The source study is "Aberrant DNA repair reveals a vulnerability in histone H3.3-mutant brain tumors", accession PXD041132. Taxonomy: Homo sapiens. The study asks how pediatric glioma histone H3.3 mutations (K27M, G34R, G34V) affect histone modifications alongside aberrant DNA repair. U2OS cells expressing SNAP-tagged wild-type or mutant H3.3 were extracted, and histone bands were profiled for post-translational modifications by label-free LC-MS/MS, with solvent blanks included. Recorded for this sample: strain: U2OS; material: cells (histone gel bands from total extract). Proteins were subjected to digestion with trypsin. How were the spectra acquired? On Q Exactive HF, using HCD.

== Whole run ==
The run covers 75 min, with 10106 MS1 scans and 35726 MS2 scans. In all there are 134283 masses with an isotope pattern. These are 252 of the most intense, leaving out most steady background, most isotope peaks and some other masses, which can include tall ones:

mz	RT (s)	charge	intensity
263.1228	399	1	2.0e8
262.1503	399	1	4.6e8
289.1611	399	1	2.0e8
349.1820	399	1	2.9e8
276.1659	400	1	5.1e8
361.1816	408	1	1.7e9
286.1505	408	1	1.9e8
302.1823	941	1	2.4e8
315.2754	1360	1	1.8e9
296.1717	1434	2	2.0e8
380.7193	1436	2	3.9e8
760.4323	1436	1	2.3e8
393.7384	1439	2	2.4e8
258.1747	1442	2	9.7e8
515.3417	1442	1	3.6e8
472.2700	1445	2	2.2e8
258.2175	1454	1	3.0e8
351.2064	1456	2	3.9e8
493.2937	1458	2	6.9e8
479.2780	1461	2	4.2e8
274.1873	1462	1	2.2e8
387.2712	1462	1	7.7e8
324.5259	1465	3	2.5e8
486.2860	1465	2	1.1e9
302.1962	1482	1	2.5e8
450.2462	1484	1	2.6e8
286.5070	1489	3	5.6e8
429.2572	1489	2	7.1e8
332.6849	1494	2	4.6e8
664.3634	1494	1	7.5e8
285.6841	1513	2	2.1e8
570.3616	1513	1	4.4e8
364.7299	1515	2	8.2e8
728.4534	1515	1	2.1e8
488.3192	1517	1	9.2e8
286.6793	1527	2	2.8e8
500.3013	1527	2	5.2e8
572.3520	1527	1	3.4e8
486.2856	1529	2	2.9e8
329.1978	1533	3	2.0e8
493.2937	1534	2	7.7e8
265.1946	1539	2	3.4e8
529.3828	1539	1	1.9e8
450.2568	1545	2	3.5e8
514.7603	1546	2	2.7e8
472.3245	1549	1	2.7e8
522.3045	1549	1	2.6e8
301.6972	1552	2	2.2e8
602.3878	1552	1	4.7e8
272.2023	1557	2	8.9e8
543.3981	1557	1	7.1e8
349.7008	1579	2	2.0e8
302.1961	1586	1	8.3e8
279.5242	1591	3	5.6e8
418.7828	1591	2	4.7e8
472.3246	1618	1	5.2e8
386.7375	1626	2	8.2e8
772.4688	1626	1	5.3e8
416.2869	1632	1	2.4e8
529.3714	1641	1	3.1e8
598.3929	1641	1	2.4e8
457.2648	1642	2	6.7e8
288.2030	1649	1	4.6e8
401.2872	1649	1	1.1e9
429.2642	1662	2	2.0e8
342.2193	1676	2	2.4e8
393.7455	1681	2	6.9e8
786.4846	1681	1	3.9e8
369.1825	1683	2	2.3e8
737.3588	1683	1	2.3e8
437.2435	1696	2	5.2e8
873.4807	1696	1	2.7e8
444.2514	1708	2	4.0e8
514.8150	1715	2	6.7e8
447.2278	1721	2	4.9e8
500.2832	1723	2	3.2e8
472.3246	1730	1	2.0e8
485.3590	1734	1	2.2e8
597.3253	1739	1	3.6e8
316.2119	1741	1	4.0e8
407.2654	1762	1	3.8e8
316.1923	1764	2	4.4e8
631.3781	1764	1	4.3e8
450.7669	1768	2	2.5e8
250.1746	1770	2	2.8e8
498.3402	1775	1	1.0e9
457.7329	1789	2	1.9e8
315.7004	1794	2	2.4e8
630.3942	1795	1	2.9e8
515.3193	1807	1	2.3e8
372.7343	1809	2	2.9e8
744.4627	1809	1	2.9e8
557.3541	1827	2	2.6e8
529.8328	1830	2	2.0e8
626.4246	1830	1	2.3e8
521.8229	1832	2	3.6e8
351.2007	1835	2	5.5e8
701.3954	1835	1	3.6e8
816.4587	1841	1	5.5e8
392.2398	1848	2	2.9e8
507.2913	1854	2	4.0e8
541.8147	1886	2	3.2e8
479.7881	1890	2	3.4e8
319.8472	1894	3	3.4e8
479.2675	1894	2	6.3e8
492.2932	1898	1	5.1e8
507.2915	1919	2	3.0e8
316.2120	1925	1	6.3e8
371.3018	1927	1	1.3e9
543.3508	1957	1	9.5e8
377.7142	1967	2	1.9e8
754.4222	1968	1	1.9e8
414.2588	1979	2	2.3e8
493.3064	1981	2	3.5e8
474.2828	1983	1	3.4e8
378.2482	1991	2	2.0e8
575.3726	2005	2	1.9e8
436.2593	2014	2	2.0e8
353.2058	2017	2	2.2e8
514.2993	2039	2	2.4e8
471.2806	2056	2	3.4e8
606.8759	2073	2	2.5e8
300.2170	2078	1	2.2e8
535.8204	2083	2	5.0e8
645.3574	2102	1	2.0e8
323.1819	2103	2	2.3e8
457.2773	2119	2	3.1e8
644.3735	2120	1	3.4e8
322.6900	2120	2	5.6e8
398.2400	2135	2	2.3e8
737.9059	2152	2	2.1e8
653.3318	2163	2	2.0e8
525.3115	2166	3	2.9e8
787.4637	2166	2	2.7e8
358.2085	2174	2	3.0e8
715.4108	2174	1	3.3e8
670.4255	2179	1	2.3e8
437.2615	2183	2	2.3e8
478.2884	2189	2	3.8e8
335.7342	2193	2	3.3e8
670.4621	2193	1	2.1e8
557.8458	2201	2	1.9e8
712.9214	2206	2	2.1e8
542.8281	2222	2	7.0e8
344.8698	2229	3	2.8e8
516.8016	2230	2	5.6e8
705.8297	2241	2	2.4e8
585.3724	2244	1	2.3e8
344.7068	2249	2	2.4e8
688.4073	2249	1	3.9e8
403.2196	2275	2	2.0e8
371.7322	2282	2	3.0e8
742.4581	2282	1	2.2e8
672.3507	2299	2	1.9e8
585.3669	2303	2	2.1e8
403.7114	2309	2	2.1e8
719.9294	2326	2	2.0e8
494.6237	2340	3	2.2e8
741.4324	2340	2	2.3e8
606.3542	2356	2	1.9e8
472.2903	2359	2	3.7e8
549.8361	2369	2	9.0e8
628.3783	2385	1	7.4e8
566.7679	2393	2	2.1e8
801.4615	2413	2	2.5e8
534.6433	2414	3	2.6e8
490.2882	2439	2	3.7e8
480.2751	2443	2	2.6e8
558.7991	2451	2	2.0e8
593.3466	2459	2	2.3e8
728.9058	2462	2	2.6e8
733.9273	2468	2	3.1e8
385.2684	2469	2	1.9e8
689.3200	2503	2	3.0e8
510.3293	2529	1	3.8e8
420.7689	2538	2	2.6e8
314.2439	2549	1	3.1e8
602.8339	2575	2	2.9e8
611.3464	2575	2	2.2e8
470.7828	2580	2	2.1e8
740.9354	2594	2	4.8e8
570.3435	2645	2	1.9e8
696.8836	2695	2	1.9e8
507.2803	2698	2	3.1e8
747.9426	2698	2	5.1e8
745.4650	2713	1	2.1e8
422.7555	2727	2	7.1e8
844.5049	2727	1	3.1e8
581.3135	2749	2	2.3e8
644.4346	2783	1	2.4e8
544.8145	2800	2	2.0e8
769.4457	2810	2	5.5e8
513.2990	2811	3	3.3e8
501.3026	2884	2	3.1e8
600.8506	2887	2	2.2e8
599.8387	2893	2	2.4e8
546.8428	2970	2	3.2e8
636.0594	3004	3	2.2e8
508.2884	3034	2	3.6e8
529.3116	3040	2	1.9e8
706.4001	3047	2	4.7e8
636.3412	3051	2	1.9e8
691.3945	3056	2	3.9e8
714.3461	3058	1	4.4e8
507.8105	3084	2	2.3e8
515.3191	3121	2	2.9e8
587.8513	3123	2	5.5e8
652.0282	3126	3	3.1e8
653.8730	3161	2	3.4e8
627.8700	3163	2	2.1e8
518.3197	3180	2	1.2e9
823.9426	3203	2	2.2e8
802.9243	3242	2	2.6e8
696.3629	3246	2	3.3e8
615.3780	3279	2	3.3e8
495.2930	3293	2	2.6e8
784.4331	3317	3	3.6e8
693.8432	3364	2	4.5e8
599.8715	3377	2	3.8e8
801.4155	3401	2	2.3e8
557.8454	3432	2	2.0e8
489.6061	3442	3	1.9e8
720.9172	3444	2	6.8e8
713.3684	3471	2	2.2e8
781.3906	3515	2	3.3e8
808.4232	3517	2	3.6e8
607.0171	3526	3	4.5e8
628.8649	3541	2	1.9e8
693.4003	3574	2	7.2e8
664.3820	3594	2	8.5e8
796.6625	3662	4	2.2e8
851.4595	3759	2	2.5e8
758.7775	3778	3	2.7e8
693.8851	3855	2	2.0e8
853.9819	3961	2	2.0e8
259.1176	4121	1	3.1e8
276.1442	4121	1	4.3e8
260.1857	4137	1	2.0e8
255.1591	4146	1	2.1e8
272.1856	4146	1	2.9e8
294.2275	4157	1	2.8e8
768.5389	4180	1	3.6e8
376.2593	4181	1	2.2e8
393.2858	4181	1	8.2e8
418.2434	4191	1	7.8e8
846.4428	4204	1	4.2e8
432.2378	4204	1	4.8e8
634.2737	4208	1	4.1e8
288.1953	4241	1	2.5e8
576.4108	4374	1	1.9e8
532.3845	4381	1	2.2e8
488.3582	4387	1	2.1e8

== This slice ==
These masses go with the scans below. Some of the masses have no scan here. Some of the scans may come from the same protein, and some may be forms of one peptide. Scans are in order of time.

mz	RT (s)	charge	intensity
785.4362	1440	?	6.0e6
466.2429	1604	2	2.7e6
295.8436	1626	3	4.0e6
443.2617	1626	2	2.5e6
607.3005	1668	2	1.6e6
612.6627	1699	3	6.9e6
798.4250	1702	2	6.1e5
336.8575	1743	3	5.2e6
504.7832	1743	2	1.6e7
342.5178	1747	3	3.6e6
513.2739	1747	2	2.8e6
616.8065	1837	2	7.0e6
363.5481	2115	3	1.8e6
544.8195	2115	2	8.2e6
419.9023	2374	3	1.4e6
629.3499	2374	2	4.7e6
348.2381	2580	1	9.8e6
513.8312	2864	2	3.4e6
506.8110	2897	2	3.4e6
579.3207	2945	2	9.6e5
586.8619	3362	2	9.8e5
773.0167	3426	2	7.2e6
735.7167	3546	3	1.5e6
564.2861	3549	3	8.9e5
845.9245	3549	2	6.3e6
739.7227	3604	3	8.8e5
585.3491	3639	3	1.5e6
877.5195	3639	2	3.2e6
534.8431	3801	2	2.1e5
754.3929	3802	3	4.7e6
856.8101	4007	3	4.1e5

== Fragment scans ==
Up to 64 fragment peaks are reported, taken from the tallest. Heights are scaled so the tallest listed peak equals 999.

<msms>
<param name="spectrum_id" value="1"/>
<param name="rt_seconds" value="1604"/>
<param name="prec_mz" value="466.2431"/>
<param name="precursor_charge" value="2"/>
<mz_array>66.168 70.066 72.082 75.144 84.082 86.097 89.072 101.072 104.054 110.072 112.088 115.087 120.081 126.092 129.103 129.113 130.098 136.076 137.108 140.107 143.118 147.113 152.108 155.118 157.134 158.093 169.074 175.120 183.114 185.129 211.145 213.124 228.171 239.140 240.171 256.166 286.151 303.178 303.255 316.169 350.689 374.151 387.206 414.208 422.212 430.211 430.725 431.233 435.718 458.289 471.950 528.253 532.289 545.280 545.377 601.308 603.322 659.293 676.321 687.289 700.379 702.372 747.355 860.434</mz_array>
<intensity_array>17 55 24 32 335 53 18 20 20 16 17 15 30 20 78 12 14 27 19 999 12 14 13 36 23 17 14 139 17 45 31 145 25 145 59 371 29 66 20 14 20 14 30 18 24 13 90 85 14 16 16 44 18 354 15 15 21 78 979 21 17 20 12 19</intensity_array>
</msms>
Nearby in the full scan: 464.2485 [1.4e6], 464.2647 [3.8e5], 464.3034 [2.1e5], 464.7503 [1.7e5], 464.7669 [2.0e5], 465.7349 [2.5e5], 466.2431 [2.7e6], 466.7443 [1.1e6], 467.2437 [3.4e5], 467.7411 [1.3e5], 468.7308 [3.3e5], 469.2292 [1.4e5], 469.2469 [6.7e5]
Candidate peptides:
* AK[Propionyl]MNQQR (90%)
Source protein: 5'-3' exoribonuclease 2 (XRN2, Q9H0D6) (or a close relative)
Fragment ions: Q immonium 101.072, M immonium 104.054, R-NH3 immonium 112.088, R immonium 129.113, y1-NH3 158.093, y1 175.120, a2 228.171, b2-NH3 239.140, b2 256.166, y2-NH3 286.151, y2 303.178, int(K[Propionyl]M) 316.169, int(MNQ) 374.151, b3 387.206, y3-NH3 414.208, y6-NH3 2+ 422.212, int(K[Propionyl]MN) 430.211, y6 2+ 430.725, y3 431.233, y4-NH3 528.253, y4 545.280, y5-NH3 659.293, y5 676.321, y6 860.434

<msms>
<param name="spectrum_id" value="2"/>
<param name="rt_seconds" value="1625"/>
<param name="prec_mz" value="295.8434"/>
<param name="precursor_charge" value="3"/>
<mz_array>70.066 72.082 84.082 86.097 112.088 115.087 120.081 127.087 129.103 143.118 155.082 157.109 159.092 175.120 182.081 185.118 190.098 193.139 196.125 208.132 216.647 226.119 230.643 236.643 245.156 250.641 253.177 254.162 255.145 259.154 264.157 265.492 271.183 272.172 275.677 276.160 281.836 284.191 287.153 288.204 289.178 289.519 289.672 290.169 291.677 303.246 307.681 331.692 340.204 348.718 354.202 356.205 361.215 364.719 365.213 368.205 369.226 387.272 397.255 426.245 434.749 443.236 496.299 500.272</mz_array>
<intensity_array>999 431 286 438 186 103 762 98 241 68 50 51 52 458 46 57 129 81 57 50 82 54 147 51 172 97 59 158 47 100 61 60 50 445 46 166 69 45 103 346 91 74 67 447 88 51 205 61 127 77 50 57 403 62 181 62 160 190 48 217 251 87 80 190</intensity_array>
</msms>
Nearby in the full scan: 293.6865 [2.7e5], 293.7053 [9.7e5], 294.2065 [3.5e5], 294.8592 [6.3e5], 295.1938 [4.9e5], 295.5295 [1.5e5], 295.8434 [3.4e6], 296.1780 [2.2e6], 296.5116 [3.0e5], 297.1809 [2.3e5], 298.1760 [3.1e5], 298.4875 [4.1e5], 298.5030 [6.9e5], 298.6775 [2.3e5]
Candidate peptides:
* FRRGPPR (95%)
Source protein: Y-box-binding protein 1 (YBX1, P67809)
Fragment ions: P immonium 70.066, R-NH3 immonium 112.088, F immonium 120.081, int(GP-CO) 127.087, int(GP) 155.082, y1-H2O 157.109, y1 175.120, y3 2+ 185.118, b3 2+ 230.643, b4-NH3 2+ 250.641, y2-H2O 254.162, y2-NH3 255.145, b4 2+ 259.154, y2 272.172, b2-NH3 287.153, precursor-NH3 3+ 290.169, y5 2+ 291.677, b5 2+ 307.681, b6 2+ 356.205, y6-NH3 2+ 361.215, y3 369.226, y4 426.245, b4-NH3 500.272

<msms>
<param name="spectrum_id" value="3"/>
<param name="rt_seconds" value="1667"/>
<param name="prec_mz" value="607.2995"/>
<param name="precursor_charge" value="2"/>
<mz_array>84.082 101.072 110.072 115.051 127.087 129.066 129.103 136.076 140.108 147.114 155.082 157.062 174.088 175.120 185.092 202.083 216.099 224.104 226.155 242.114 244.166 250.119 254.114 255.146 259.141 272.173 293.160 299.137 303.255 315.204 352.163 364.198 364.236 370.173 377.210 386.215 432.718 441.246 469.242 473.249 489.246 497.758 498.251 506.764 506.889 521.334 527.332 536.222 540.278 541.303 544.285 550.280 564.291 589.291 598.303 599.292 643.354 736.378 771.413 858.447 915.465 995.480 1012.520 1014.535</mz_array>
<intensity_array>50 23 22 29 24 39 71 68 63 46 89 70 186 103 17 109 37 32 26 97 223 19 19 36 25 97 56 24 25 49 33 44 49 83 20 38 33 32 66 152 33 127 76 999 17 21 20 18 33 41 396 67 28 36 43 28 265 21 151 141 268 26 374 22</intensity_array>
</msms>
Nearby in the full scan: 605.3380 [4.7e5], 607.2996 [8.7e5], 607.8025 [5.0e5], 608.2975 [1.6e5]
Candidate peptides:
* NSPGSQVASNPR (99%)
Source protein: 5'-3' exoribonuclease 2 (XRN2, Q9H0D6)
Fragment ions: Q immonium 101.072, int(PG-CO) 127.087, int(PG) 155.082, a2 174.088, y1 175.120, int(SP) 185.092, b2 202.083, int(SQ) 216.099, int(SPG-H2O) 224.104, int(SPG) 242.114, y2-NH3 255.146, y2 272.173, b3 299.137, int(PGSQ) 370.173, y3 386.215, int(PGSQV) 469.242, y4 473.249, y10-H2O 2+ 497.758, y10-NH3 2+ 498.251, y10 2+ 506.764, int(PGSQVA) 540.278, y5 544.285, y11 2+ 550.280, y6 643.354, y7 771.413, y8 858.447, y9 915.465, y10 1012.520

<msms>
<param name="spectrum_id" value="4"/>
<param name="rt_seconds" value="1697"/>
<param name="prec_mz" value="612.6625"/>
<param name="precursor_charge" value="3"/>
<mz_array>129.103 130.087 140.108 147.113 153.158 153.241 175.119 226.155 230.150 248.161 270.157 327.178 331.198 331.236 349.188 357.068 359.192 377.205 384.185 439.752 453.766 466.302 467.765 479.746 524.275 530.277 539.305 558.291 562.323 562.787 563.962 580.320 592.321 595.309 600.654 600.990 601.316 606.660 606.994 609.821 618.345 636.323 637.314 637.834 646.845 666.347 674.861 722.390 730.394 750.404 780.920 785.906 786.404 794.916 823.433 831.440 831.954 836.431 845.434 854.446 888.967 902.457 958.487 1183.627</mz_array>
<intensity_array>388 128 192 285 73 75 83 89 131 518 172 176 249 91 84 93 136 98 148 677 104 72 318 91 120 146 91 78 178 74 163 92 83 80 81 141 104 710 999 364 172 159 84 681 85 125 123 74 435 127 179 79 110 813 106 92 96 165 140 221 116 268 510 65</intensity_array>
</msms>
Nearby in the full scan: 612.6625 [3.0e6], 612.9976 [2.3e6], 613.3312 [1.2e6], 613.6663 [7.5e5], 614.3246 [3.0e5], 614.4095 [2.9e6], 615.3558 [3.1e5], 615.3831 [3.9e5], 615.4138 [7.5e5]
Candidate peptides: none found

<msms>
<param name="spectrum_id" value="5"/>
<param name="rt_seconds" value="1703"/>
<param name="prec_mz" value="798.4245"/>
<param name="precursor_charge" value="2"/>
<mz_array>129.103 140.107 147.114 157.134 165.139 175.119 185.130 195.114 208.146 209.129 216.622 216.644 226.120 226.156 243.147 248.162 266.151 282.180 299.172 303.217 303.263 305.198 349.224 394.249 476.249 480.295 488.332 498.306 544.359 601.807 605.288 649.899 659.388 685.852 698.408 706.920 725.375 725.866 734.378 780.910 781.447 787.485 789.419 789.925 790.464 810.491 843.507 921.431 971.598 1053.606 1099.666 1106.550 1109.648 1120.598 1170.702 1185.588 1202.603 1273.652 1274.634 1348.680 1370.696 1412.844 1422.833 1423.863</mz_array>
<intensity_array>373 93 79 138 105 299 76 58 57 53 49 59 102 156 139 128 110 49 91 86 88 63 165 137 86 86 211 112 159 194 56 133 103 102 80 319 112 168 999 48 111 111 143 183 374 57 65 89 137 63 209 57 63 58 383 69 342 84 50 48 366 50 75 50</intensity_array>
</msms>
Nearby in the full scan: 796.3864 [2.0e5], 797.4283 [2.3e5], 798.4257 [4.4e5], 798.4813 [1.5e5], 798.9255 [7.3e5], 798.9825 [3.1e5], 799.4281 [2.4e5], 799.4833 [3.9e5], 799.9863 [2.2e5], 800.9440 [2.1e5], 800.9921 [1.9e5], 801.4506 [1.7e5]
Candidate peptides:
* KPPAPK[Propionyl]STQENNTK (80%)
Source protein: Nucleolysin TIAR (TIAL1, Q01085), if the peptide is right
Fragment ions: y1-H2O 129.103, y1 147.114, int(PP) 195.114, b2-H2O 208.146, b2-NH3 209.129, b2 226.156, y2 248.162, int(PPA) 266.151, int(PK[Propionyl]) 282.180, b3-H2O 305.198, b4 394.249, y4 476.249, y10 2+ 601.807, y5 605.288, y12 2+ 685.852, b13 2+ 725.375, y13-NH3 2+ 725.866, y13 2+ 734.378, precursor-H2O 2+ 789.419, precursor-H2O 2+ 13C 789.925, y8 921.431, b10 1120.598, y10-NH3 1185.588, y10 1202.603, y11 1273.652, b12 1348.680, y12 1370.696

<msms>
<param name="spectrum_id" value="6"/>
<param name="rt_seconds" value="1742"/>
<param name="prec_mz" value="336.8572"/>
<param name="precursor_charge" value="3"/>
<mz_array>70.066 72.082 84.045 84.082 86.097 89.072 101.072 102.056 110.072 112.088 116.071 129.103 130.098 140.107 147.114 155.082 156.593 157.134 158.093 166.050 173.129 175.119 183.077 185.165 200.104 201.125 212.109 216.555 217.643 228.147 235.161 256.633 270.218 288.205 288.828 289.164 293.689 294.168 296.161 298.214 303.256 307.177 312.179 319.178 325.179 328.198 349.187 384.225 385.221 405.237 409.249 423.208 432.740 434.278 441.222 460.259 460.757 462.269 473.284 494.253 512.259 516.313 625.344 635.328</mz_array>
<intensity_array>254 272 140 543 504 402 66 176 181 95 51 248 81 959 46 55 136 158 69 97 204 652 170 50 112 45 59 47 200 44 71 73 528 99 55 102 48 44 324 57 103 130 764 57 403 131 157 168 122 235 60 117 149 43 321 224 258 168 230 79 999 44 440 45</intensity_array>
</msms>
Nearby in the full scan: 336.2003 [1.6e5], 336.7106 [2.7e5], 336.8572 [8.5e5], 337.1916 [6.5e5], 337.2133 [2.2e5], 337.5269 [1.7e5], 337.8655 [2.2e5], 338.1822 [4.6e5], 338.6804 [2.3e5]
Candidate peptides:
* AQK[Propionyl]IAEHR (90%)
Source protein: Hsc70-interacting protein (ST13, P50502)
Fragment ions: E-H2O immonium 84.045, L/I immonium 86.097, Q immonium 101.072, E immonium 102.056, H immonium 110.072, R-NH3 immonium 112.088, y2 2+ 156.593, y1-NH3 158.093, y1 175.119, b2-NH3 183.077, b2 200.104, y3-H2O 2+ 212.109, y4 2+ 256.633, int(K[Propionyl]I-CO) 270.218, y2-H2O 294.168, int(K[Propionyl]I) 298.214, y2 312.179, b3 384.225, y6 2+ 405.237, y3-H2O 423.208, y3 441.222, y7-H2O 2+ 460.259, y7-NH3 2+ 460.757, y4-H2O 494.253, y4 512.259, y5 625.344

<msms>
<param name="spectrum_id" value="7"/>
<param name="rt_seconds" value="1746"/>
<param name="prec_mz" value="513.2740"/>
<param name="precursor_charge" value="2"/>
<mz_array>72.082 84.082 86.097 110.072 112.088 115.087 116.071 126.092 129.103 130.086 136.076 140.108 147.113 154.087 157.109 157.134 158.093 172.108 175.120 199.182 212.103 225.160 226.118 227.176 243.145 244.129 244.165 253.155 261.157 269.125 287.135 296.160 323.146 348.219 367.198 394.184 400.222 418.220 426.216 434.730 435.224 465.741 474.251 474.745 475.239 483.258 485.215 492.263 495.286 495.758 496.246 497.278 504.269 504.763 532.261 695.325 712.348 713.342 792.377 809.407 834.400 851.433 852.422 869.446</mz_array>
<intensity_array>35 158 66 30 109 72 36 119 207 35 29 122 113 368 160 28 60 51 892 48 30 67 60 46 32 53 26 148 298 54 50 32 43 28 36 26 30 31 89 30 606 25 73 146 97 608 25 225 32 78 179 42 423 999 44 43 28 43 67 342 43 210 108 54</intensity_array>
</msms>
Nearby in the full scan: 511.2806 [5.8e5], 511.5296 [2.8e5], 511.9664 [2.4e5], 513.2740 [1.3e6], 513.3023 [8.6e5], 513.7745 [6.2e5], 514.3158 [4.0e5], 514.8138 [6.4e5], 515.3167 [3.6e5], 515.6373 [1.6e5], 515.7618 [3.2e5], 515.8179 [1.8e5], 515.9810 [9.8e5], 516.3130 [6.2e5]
Candidate peptides:
* RNFNYRR (90%)
Source protein: Y-box-binding protein 1 (YBX1, P67809)
Fragment ions: R-NH3 immonium 112.088, Y immonium 136.076, y1-H2O 157.109, y1-NH3 158.093, y1 175.120, b3 418.220, b6 2+ 426.216, y6 2+ 435.224, precursor-H2O 2+ 504.269, precursor-NH3 2+ 504.763, b4 532.261, b5 695.325, b6-NH3 834.400, b6 851.433, y6-NH3 852.422, y6 869.446

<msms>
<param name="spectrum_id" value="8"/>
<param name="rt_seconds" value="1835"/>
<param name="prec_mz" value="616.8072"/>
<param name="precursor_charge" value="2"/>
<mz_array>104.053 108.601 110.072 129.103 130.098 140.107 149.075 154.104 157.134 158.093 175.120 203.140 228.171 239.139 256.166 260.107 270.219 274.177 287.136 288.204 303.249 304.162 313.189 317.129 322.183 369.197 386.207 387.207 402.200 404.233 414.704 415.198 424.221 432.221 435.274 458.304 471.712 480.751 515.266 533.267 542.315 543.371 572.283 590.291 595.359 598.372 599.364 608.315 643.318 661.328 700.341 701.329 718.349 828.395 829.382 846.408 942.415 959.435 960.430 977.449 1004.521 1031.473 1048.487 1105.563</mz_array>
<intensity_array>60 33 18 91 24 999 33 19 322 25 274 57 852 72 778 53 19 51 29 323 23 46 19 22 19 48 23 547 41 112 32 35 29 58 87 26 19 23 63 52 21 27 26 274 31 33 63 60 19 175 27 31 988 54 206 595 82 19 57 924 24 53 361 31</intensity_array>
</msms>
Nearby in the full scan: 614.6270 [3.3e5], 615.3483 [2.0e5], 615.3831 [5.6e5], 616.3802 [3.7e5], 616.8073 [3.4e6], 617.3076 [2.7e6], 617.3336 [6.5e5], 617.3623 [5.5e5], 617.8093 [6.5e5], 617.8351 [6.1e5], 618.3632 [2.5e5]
Candidate peptides:
* K[Propionyl]AMQGAGTQER (80%)
* [Propionyl]-KAMQGAGTQER (10%)
The doubt is over which residue is modified.
Source protein: Annexin A7 (ANXA7, P20073)
Fragment ions for the leading candidate: M immonium 104.053, a1 157.134, y1-NH3 158.093, y1 175.120, a2 228.171, b2-NH3 239.139, b2 256.166, int(MQ) 260.107, y2-NH3 287.136, y2 304.162, int(MQG) 317.129, b3-H2O 369.197, b3 387.207, y8-H2O 2+ 414.704, y3-NH3 415.198, y3 432.221, b4 515.266, y4 533.267, b5 572.283, y5 590.291, y6 661.328, b7 700.341, y7-NH3 701.329, y7 718.349, y8-H2O 828.395, y8-NH3 829.382, y8 846.408, y9-H2O 959.435, y9-NH3 960.430, y9 977.449, y10 1048.487

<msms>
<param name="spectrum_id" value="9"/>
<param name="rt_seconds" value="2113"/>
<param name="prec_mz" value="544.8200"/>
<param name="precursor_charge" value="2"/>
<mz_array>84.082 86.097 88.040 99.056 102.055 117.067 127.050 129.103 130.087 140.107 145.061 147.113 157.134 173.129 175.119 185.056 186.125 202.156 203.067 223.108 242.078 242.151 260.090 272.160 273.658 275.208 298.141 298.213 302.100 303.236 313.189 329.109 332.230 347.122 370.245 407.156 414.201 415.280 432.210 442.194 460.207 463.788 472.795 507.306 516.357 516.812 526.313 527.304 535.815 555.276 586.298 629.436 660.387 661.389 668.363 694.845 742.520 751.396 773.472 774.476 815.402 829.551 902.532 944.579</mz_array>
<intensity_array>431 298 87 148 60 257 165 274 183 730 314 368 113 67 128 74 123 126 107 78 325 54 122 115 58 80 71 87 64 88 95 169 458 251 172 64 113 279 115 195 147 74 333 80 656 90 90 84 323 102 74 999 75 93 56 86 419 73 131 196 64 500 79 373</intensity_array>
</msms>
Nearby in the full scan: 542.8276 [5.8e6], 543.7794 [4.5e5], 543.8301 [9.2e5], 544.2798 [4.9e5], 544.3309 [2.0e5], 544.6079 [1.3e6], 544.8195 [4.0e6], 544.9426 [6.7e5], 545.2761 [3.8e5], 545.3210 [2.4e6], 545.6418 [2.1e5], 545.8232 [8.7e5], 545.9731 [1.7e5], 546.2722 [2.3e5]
Candidate peptides:
* GSDSLIK[Propionyl]GKK (90%)
Source protein: Prohibitin-2 (PHB2, Q99623)
Fragment ions: K-NH3 immonium 84.082, L/I immonium 86.097, D immonium 88.040, a2 117.067, b2-H2O 127.050, y1-H2O 129.103, y1-NH3 130.087, b2 145.061, y1 147.113, int(SD-H2O) 185.056, int(GK) 186.125, int(SD) 203.067, b3-H2O 242.078, int(K[Propionyl]G) 242.151, b3 260.090, y2 275.208, int(IK[Propionyl]) 298.213, b4-H2O 329.109, y3 332.230, b4 347.122, int(K[Propionyl]GK) 370.245, y7 2+ 415.280, a5 432.210, b5-H2O 442.194, b5 460.207, y8-H2O 2+ 463.788, y8 2+ 472.795, y9-H2O 2+ 507.306, y4 516.357, precursor-H2O 2+ 535.815, b6-H2O 555.276, y5 629.436, y6 742.520, y7 829.551, y8 944.579

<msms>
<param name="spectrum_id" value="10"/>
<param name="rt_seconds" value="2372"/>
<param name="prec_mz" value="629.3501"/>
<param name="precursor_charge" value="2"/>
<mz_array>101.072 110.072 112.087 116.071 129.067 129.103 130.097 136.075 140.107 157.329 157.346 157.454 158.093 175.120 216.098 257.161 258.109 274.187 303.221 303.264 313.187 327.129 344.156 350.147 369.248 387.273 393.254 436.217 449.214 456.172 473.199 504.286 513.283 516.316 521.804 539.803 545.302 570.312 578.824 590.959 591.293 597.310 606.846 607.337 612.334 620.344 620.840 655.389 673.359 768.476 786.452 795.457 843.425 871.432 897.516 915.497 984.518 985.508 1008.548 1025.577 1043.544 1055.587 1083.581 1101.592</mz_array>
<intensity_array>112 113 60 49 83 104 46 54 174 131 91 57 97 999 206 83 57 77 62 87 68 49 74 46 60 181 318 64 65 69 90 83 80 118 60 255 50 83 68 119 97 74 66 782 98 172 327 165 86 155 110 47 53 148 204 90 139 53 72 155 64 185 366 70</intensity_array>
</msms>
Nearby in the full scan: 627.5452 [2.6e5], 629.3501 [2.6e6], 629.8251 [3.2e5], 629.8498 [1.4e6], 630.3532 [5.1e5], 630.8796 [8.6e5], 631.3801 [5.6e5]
Candidate peptides:
* TNQEIREIVR (99%)
Source protein: Annexin A7 (ANXA7, P20073)
Fragment ions: Q immonium 101.072, R-NH3 immonium 112.087, y1-NH3 158.093, y1 175.120, b2 216.098, y2-NH3 257.161, int(QE) 258.109, y2 274.187, b3-NH3 327.129, b3 344.156, y3 387.273, y6 2+ 393.254, b7 2+ 436.217, b4-NH3 456.172, b4 473.199, y4 516.316, y8 2+ 521.804, y9-NH3 2+ 570.312, y9 2+ 578.824, precursor-H2O 2+ 620.344, precursor-NH3 2+ 620.840, y5-NH3 655.389, y6-NH3 768.476, b7 871.432, y7-NH3 897.516, b8 984.518, y8-NH3 1025.577, a9 1055.587, b9 1083.581

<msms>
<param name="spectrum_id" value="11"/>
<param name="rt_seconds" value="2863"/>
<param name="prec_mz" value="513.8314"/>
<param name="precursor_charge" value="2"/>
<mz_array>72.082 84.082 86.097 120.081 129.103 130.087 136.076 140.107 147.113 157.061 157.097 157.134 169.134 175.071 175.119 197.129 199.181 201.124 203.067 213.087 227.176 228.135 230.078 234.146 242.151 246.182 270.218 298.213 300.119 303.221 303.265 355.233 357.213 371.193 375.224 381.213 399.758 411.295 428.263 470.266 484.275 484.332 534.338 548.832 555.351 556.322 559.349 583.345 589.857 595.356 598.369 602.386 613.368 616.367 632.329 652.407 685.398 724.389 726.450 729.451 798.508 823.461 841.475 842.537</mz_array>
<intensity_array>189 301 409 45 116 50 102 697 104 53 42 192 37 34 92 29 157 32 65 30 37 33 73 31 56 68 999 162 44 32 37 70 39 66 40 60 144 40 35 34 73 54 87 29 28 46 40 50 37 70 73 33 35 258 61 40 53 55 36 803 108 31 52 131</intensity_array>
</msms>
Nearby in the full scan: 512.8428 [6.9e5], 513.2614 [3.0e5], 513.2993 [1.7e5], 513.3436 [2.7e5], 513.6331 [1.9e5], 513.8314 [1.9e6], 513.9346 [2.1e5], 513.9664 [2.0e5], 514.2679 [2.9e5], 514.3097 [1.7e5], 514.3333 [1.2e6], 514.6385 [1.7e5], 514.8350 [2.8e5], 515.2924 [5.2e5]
Candidate peptides:
* K[Propionyl]ILGK[Propionyl]EVK (90%)
Source protein: Nucleolysin TIAR (TIAL1, Q01085)
Fragment ions: V immonium 72.082, K-NH3 immonium 84.082, L/I immonium 86.097, y1-H2O 129.103, y1-NH3 130.087, y1 147.113, a1 157.134, int(IL-CO) 199.181, int(IL) 227.176, int(GK[Propionyl]) 242.151, y2 246.182, a2 270.218, b2 298.213, int(LGK[Propionyl]) 355.233, y3-H2O 357.213, int(GK[Propionyl]E) 371.193, y3 375.224, b3 411.295, int(LGK[Propionyl]E) 484.275, y4 559.349, y5 616.367, y6 729.451, y7 842.537

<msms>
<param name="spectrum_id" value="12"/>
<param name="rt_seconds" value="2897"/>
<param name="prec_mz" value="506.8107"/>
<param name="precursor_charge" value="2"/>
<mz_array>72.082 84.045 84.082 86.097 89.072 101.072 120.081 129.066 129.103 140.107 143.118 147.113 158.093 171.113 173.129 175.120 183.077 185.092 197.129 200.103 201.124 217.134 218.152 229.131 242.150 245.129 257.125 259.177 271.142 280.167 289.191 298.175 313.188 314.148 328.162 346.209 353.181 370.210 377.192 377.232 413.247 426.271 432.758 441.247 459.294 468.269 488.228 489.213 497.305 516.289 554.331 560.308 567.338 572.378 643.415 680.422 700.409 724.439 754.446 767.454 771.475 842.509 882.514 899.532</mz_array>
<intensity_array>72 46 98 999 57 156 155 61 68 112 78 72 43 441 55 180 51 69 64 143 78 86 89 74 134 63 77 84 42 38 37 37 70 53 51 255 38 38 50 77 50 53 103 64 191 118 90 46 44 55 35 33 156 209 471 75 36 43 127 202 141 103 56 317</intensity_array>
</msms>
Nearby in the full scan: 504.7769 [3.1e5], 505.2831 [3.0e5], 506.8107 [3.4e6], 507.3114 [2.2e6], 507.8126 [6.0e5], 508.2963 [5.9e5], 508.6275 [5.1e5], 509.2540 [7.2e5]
Candidate peptides:
* LGAQALLGAAK (99%)
Source protein: Pyrroline-5-carboxylate reductase 1, mitochondrial (PYCR1, P32322) (or a close relative)
Fragment ions: Q-NH3 immonium 84.045, K-NH3 immonium 84.082, L/I immonium 86.097, Q immonium 101.072, int(GA) 129.066, y1-H2O 129.103, a2 143.118, y1 147.113, b2 171.113, int(AQ) 200.103, y2-NH3 201.124, y2 218.152, b3 242.150, int(GAQ) 257.125, int(AQA) 271.142, y3 289.191, int(QAL) 313.188, int(GAQA) 328.162, y4 346.209, b4-NH3 353.181, b4 370.210, y9-NH3 2+ 413.247, int(QALL) 426.271, b5 441.247, y5 459.294, b6 554.331, y6 572.378, y7 643.415, b8 724.439, y8-NH3 754.446, y8 771.475, y9 842.509, y10-NH3 882.514, y10 899.532

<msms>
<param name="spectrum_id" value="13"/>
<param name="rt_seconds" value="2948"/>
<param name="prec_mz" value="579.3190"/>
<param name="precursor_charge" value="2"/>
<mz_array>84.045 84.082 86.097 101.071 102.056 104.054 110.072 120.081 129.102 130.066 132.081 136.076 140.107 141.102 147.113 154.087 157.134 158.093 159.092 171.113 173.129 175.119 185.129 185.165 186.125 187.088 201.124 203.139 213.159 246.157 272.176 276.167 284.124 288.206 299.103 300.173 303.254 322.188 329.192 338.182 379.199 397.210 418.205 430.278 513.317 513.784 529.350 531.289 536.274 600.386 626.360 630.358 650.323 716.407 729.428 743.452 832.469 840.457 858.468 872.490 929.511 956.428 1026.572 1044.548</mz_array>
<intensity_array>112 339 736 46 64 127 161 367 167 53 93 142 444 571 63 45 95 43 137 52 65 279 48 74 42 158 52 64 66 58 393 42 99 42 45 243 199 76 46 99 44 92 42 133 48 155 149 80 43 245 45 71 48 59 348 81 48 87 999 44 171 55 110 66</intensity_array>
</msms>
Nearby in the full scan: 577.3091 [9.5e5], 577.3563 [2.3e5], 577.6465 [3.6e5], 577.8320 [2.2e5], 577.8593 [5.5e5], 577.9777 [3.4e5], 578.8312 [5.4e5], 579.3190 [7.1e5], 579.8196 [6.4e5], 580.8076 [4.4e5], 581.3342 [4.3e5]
Candidate peptides:
* LWEEAVK[Propionyl]AR (90%)
Source protein: Vascular endothelial zinc finger 1 (VEZF1, Q14119)
Fragment ions: E-H2O immonium 84.045, L/I immonium 86.097, E immonium 102.056, y1-NH3 158.093, W immonium 159.092, int(AV) 171.113, y1 175.119, y2 246.157, a2 272.176, b2 300.173, y3 430.278, y4 529.350, y5 600.386, y6 729.428, y7-H2O 840.457, y7 858.468, y8 1044.548

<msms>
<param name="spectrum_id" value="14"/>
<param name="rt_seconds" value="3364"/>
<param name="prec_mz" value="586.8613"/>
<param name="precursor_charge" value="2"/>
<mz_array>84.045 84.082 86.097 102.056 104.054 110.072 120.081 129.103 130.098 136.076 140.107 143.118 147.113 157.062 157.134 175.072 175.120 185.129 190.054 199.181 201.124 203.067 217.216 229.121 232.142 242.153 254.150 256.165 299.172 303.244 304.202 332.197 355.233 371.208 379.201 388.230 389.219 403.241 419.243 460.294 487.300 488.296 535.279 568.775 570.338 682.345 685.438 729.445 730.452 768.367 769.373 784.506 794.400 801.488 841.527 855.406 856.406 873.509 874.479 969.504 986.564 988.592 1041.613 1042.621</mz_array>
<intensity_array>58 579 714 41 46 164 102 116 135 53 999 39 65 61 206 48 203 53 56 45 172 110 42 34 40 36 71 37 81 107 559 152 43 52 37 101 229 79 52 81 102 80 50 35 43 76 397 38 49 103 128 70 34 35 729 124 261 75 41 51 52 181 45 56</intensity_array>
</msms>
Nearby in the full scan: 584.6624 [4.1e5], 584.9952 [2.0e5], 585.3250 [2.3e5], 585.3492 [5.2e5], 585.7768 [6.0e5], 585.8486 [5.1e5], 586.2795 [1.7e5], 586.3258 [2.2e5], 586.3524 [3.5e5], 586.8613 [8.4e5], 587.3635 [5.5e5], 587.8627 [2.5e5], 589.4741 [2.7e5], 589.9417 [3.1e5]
Candidate peptides:
* K[Propionyl]FGVVVVGVGR (85%)
* [Propionyl]-KFGVVVVGVGR (5%)
The doubt is over which residue is modified.
Source protein: Biliverdin reductase A (BLVRA, P53004)
Fragment ions for the leading candidate: F immonium 120.081, a1 157.134, y1 175.120, y2 232.142, int(GVV) 256.165, a2 304.202, b2 332.197, int(GVVV) 355.233, b3-H2O 371.208, y4 388.230, b3 389.219, y5 487.300, b5-NH3 570.338, y7 685.438, y8 784.506, y9 841.527, y10 988.592

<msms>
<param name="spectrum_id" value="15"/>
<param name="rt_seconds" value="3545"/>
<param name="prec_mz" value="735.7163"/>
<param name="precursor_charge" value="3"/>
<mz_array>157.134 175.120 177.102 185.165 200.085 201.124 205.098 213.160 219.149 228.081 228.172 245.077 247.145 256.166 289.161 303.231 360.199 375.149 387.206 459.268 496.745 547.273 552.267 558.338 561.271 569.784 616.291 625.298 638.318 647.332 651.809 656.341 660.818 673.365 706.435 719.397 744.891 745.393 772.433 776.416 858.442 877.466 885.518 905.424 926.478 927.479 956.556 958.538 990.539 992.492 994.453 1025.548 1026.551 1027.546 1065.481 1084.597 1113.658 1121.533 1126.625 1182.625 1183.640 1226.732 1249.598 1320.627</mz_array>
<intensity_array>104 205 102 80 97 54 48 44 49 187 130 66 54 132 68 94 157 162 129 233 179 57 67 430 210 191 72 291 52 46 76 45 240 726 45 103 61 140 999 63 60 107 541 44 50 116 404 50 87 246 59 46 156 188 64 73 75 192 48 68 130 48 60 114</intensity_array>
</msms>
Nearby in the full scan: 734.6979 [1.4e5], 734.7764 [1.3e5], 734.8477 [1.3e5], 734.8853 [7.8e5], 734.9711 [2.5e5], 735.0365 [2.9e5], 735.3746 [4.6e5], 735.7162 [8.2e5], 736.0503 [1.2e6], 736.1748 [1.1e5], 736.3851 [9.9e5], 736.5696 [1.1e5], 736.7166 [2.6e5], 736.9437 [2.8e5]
Candidate peptides:
* K[Propionyl]AMKGFGTDEQAIVDVVANR (80%)
* [Propionyl]-KAMKGFGTDEQAIVDVVANR (5%)
The doubt is over which residue is modified.
Source protein: Annexin A7 (ANXA7, P20073)
Fragment ions for the leading candidate: a1 157.134, y1 175.120, int(GF-CO) 177.102, int(IV-CO) 185.165, int(GF) 205.098, int(IV) 213.160, a2 228.172, int(DE) 245.077, b2 256.166, y2 289.161, y3 360.199, b3 387.206, y4 459.268, b9 2+ 496.745, b10-H2O 2+ 552.267, y5 558.338, b10 2+ 561.271, b11-H2O 2+ 616.291, b11 2+ 625.298, b12-H2O 2+ 651.809, y6-NH3 656.341, b12 2+ 660.818, y6 673.365, b6 719.397, y7 772.433, b7 776.416, b8 877.466, y8 885.518, y9 956.556, b9 992.492, b10 1121.533, b11 1249.598, b12 1320.627

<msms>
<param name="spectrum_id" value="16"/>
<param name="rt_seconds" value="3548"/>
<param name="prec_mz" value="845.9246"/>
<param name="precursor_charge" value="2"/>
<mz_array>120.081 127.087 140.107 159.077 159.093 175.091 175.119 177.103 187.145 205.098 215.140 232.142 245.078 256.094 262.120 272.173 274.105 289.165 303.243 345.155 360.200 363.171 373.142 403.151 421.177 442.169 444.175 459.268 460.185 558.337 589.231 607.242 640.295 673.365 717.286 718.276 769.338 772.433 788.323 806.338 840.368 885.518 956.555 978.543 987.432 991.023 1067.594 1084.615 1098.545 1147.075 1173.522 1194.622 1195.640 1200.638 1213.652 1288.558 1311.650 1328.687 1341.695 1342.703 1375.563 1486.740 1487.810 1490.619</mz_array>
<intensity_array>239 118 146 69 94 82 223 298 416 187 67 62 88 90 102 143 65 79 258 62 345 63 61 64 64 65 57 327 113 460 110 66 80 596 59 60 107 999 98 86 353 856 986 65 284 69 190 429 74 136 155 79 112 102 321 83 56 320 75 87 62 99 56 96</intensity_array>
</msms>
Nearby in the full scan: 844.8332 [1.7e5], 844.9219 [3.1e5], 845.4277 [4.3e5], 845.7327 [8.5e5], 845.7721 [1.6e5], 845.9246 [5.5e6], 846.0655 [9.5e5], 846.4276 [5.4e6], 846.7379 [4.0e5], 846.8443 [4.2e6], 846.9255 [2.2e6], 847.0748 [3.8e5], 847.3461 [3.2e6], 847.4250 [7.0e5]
Candidate peptides:
* GFGTDEQAIVDVVANR (99%)
Source protein: Annexin A7 (ANXA7, P20073)
Fragment ions: F immonium 120.081, int(GT) 159.077, y1 175.119, a2 177.103, b2 205.098, int(DE) 245.078, int(GTD-H2O) 256.094, b3 262.120, int(GTD) 274.105, y2 289.165, b4-H2O 345.155, y3 360.200, b4 363.171, int(GTDE) 403.151, int(FGTD) 421.177, int(DEQA) 444.175, y4 459.268, b5-H2O 460.185, y5 558.337, b6-H2O 589.231, b6 607.242, y6 673.365, b7-H2O 717.286, b7-NH3 718.276, y7 772.433, b8-H2O 788.323, b8 806.338, y8 885.518, y9 956.555, y10-NH3 1067.594, y10 1084.615, y11-H2O 1195.640, y11 1213.652, y12-NH3 1311.650, y12 1328.687, y14 1486.740
Probably mixed in: AMDSDWFAENYMGR, 2+, precursor 846.84. Ions: y2 232.142, y6 769.338, y7 840.368, y8 987.432, y9 1173.522

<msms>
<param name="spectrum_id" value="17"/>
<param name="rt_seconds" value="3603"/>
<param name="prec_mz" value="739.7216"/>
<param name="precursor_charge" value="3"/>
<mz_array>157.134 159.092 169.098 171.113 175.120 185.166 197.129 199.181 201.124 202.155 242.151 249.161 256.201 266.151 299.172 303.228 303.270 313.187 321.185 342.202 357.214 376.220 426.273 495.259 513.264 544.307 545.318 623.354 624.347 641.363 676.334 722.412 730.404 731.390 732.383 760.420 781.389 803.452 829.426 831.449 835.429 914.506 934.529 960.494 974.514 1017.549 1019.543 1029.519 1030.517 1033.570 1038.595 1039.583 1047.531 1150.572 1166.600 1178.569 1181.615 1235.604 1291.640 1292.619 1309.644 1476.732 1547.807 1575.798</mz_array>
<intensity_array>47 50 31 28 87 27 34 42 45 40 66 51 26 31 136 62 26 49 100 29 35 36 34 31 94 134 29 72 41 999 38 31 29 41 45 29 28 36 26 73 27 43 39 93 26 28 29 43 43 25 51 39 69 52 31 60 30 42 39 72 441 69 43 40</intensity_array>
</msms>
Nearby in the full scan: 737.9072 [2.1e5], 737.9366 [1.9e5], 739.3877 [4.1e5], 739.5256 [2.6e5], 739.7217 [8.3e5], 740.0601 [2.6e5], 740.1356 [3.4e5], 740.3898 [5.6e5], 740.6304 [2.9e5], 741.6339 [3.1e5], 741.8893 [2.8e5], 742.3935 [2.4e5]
Candidate peptides:
* FLREWVESMGGK[Propionyl]VPPATQK at M+1 (90%)
Source protein: Hsc70-interacting protein (ST13, P50502) (or a close relative)
Fragment ions: W immonium 159.092, int(PA) 169.098, int(VP) 197.129, int(GK[Propionyl]) 242.151, int(PPA) 266.151, int(GGK[Propionyl]) 299.172, y6 2+ 321.185, y3 376.220, int(PPATQ) 495.259, y5 544.307, y6-H2O 623.354, y6 641.363, b5 732.383, a6 803.452, b6 831.449, b7 960.494, b8-H2O 1029.519, b8-H2O 13C 1030.517, y10 1038.595, b8 1047.531, a9 1150.572, b9 1178.569, b11 1292.619, b12 1476.732, a13 1547.807, b13 1575.798

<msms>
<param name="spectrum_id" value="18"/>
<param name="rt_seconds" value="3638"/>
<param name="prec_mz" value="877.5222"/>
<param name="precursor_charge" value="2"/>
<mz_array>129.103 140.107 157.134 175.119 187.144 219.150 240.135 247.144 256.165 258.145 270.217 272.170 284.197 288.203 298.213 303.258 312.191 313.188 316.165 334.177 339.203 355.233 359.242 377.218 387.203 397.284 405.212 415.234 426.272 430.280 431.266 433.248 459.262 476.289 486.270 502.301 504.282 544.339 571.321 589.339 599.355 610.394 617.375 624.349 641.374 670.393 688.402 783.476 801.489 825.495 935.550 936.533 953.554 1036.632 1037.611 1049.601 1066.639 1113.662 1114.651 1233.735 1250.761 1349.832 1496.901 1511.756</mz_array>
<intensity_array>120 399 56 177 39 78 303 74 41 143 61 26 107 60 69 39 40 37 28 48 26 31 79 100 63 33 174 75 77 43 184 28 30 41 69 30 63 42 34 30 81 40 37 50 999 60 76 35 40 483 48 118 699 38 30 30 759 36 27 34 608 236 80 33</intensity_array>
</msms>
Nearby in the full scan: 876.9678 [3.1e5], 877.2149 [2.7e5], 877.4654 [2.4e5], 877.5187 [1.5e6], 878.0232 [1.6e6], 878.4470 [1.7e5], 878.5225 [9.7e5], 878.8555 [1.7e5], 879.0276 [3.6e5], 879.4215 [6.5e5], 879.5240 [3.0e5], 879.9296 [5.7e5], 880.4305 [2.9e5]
Candidate peptides:
* ASVFVK[Propionyl]LQK[Propionyl]PNAAIR (90%)
Source protein: Hsc70-interacting protein (ST13, P50502) (or a close relative)
Fragment ions: y1 175.119, int(VF-CO) 219.150, b3-H2O 240.135, int(VF) 247.144, int(AAI) 256.165, b3 258.145, int(K[Propionyl]L-CO) 270.217, int(VK[Propionyl]) 284.197, y2 288.203, int(K[Propionyl]L) 298.213, int(QK[Propionyl]) 313.188, int(SVF-H2O) 316.165, int(SVF) 334.177, y3 359.242, a4 377.218, b4-H2O 387.203, int(VK[Propionyl]L) 397.284, b4 405.212, int(K[Propionyl]LQ) 426.272, y4 430.280, int(FVK[Propionyl]) 431.266, int(SVFV) 433.248, a5 476.289, b5-H2O 486.270, b5 504.282, int(K[Propionyl]LQK[Propionyl]) 610.394, y10-NH3 2+ 617.375, y6-NH3 624.349, y6 641.374, b6-H2O 670.393, b6 688.402, b7-H2O 783.476, b7 801.489, y7 825.495, y8-NH3 936.533, y8 953.554, y9 1066.639, b9 1113.662, y10-NH3 1233.735, y10 1250.761, y11 1349.832, y12 1496.901

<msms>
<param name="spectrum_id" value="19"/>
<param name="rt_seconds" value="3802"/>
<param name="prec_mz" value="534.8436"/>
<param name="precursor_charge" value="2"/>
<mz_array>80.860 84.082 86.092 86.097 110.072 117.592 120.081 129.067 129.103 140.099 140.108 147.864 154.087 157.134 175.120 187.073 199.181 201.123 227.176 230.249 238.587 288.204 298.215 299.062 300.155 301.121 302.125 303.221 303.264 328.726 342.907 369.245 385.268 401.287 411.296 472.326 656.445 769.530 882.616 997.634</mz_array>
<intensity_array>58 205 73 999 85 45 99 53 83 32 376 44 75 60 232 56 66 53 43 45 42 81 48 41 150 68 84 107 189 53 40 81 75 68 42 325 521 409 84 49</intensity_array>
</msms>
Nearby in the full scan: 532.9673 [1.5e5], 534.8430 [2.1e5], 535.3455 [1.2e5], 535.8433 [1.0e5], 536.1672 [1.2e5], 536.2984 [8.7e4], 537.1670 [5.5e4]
Candidate peptides:
* ADILK[Propionyl]ALIR (90%)
Source protein: Ankyrin repeat and SOCS box protein 1 (ASB1, Q9Y576)
Fragment ions: L/I immonium 86.097, y1 175.120, b2 187.073, int(IL-CO) 199.181, int(IL) 227.176, y2 288.204, int(LK[Propionyl]) 298.215, b3 300.155, y5 2+ 328.726, y6 2+ 385.268, y3 401.287, int(ILK[Propionyl]) 411.296, y4 472.326, y5 656.445, y6 769.530, y7 882.616, y8 997.634

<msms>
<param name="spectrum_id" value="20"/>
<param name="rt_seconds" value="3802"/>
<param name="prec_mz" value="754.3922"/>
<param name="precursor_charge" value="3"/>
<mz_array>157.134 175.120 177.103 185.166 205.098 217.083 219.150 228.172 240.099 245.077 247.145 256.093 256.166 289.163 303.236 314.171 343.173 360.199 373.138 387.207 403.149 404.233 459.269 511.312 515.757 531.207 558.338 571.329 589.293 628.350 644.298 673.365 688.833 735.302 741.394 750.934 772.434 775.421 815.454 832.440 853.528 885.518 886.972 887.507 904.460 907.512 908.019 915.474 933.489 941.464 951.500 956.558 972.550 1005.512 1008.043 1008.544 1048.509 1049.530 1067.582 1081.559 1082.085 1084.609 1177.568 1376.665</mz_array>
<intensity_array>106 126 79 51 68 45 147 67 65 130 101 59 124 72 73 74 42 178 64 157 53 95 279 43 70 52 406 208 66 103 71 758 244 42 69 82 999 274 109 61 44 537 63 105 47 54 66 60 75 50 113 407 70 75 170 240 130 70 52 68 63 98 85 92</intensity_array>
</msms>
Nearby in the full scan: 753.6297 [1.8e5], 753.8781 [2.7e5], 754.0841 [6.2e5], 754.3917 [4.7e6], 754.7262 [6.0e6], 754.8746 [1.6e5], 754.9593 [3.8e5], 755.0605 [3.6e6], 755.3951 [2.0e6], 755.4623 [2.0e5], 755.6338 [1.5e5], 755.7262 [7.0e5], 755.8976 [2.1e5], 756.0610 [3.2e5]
Compared with scan 16, the neutral mass is about 570.32 Da heavier. The peaks in common include that scan's y3, y4, y5, y6, y7, y8, y9 and y10. Moved by the same mass: scan 16's b2 to 775.421 (b6 here), b3 to 832.440 (b7 here), b4 to 933.489 (b8 here), b6 to 1177.568 (b10 here), b8 to 1376.665 (b12 here).
Candidate peptides:
* [Propionyl]-KAMK[Propionyl]GFGTDEQAIVDVVANR (75%)
* K[Propionyl]AMK[Propionyl]GFGTDEQAIVDVVANR (10%)
The doubt is over which residue is modified.
Source protein: Annexin A7 (ANXA7, P20073)
Fragment ions for the leading candidate: a1 157.134, y1 175.120, int(GF-CO) 177.103, int(GF) 205.098, int(TD) 217.083, a2 228.172, int(DE) 245.077, b2 256.166, y2 289.163, int(VDV) 314.171, y3-NH3 343.173, y3 360.199, int(DEQ) 373.138, b3 387.207, int(GTDE) 403.149, y4 459.269, b9-H2O 2+ 515.757, y5 558.338, b4 571.329, b5 628.350, y6 673.365, b12 2+ 688.833, y7 772.434, b6 775.421, b7 832.440, y8 885.518, b8-H2O 915.474, b8 933.489, b17 2+ 951.500, y9 956.558, b9 1048.509, y10-NH3 1067.582, y10 1084.609, b10 1177.568, b12 1376.665

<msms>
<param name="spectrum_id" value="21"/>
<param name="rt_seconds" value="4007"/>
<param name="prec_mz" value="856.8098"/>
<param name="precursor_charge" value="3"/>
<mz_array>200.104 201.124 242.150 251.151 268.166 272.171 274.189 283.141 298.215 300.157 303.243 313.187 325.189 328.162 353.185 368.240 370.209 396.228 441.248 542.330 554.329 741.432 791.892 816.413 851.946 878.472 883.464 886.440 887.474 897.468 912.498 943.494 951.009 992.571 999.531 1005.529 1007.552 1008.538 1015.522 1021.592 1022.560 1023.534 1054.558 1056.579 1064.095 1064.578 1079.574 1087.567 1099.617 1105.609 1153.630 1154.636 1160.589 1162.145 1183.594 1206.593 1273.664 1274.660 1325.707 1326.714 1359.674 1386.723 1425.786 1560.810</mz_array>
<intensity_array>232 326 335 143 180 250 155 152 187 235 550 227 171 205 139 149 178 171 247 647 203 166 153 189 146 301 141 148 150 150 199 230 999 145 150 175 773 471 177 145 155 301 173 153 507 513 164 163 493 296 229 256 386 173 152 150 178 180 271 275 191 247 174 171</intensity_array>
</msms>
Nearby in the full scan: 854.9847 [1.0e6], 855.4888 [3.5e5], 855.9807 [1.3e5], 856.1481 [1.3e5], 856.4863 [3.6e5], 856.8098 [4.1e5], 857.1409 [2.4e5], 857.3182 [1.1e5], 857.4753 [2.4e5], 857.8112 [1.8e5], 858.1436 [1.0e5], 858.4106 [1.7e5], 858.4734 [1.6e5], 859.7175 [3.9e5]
Candidate peptides:
* LGAQALLGAAK[Propionyl]MLLHSEQHPGQLK at M+1 (40%)
Source protein: Pyrroline-5-carboxylate reductase 1, mitochondrial (PYCR1, P32322), if the peptide is right
Fragment ions: int(GAA) 200.104, b3 242.150, int(PGQ) 283.141, int(ALL) 298.215, int(QAL) 313.187, int(GAQA) 328.162, b4-NH3 353.185, b4 370.209, int(PGQL) 396.228, b5 441.248, y5 542.330, b6 554.329, y15-NH3 2+ 878.472, y17 2+ 951.009, y9-H2O 1005.529, y18 2+ 1007.552, y9 1023.534, y19 2+ 1064.095, y20 2+ 1099.617, b22 2+ 1154.636, y10 1160.589, y11 1273.664, y11 13C 1274.660

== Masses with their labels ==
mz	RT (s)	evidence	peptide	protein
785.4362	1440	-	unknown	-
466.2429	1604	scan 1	AK[Propionyl]MNQQR	XRN2 (or a close relative)
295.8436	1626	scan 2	FRRGPPR	YBX1
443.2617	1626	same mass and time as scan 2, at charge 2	FRRGPPR	YBX1
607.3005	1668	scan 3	NSPGSQVASNPR	XRN2
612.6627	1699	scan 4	unknown	-
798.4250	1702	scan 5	KPPAPK[Propionyl]STQENNTK (uncertain)	TIAL1, if the peptide is right
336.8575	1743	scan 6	AQK[Propionyl]IAEHR	ST13
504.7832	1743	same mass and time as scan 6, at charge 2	AQK[Propionyl]IAEHR	ST13
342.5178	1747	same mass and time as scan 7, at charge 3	RNFNYRR	YBX1
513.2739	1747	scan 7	RNFNYRR	YBX1
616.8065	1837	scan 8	K[Propionyl]AMQGAGTQER (site uncertain)	ANXA7
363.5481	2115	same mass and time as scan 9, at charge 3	GSDSLIK[Propionyl]GKK	PHB2
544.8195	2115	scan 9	GSDSLIK[Propionyl]GKK	PHB2
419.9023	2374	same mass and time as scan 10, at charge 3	TNQEIREIVR	ANXA7
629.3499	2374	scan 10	TNQEIREIVR	ANXA7
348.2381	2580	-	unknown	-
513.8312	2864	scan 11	K[Propionyl]ILGK[Propionyl]EVK	TIAL1
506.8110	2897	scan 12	LGAQALLGAAK	PYCR1 (or a close relative)
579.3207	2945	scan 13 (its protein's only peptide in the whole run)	LWEEAVK[Propionyl]AR	VEZF1 (rests on one peptide)
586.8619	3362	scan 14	K[Propionyl]FGVVVVGVGR (site uncertain)	BLVRA
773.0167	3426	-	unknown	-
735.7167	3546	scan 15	K[Propionyl]AMKGFGTDEQAIVDVVANR (site uncertain)	ANXA7
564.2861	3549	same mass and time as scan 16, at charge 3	GFGTDEQAIVDVVANR	ANXA7
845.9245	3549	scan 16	GFGTDEQAIVDVVANR	ANXA7
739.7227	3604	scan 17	FLREWVESMGGK[Propionyl]VPPATQK at M+1	ST13 (or a close relative)
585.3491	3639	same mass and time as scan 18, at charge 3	ASVFVK[Propionyl]LQK[Propionyl]PNAAIR	ST13 (or a close relative)
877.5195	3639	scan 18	ASVFVK[Propionyl]LQK[Propionyl]PNAAIR	ST13 (or a close relative)
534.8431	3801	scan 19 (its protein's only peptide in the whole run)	ADILK[Propionyl]ALIR	ASB1 (rests on one peptide)
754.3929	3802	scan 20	[Propionyl]-KAMK[Propionyl]GFGTDEQAIVDVVANR (site uncertain)	ANXA7
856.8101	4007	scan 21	LGAQALLGAAK[Propionyl]MLLHSEQHPGQLK at M+1 (only a guess)	PYCR1, if the peptide is right

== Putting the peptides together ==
- Scans 1 and 3: 2 peptides of 5'-3' exoribonuclease 2 (XRN2, Q9H0D6). These scans cover residues 109-115 and 447-458 of its 950 residues. 1 of the peptides could also come from a close relative.
- Scans 2 and 7: 2 peptides of Y-box-binding protein 1 (YBX1, P67809). These scans cover residues 245-251 and 283-289 of its 324 residues.
- Scans 6, 17 and 18: 3 peptides of Hsc70-interacting protein (ST13, P50502). These scans cover residues 30-48, 155-169 and 228-235 of its 369 residues. 2 of the peptides could also come from a close relative.
- Scans 8, 10, 15, 16 and 20: 4 peptides of Annexin A7 (ANXA7, P20073). These scans cover residues 196-215, 268-278 and 288-297 of its 488 residues.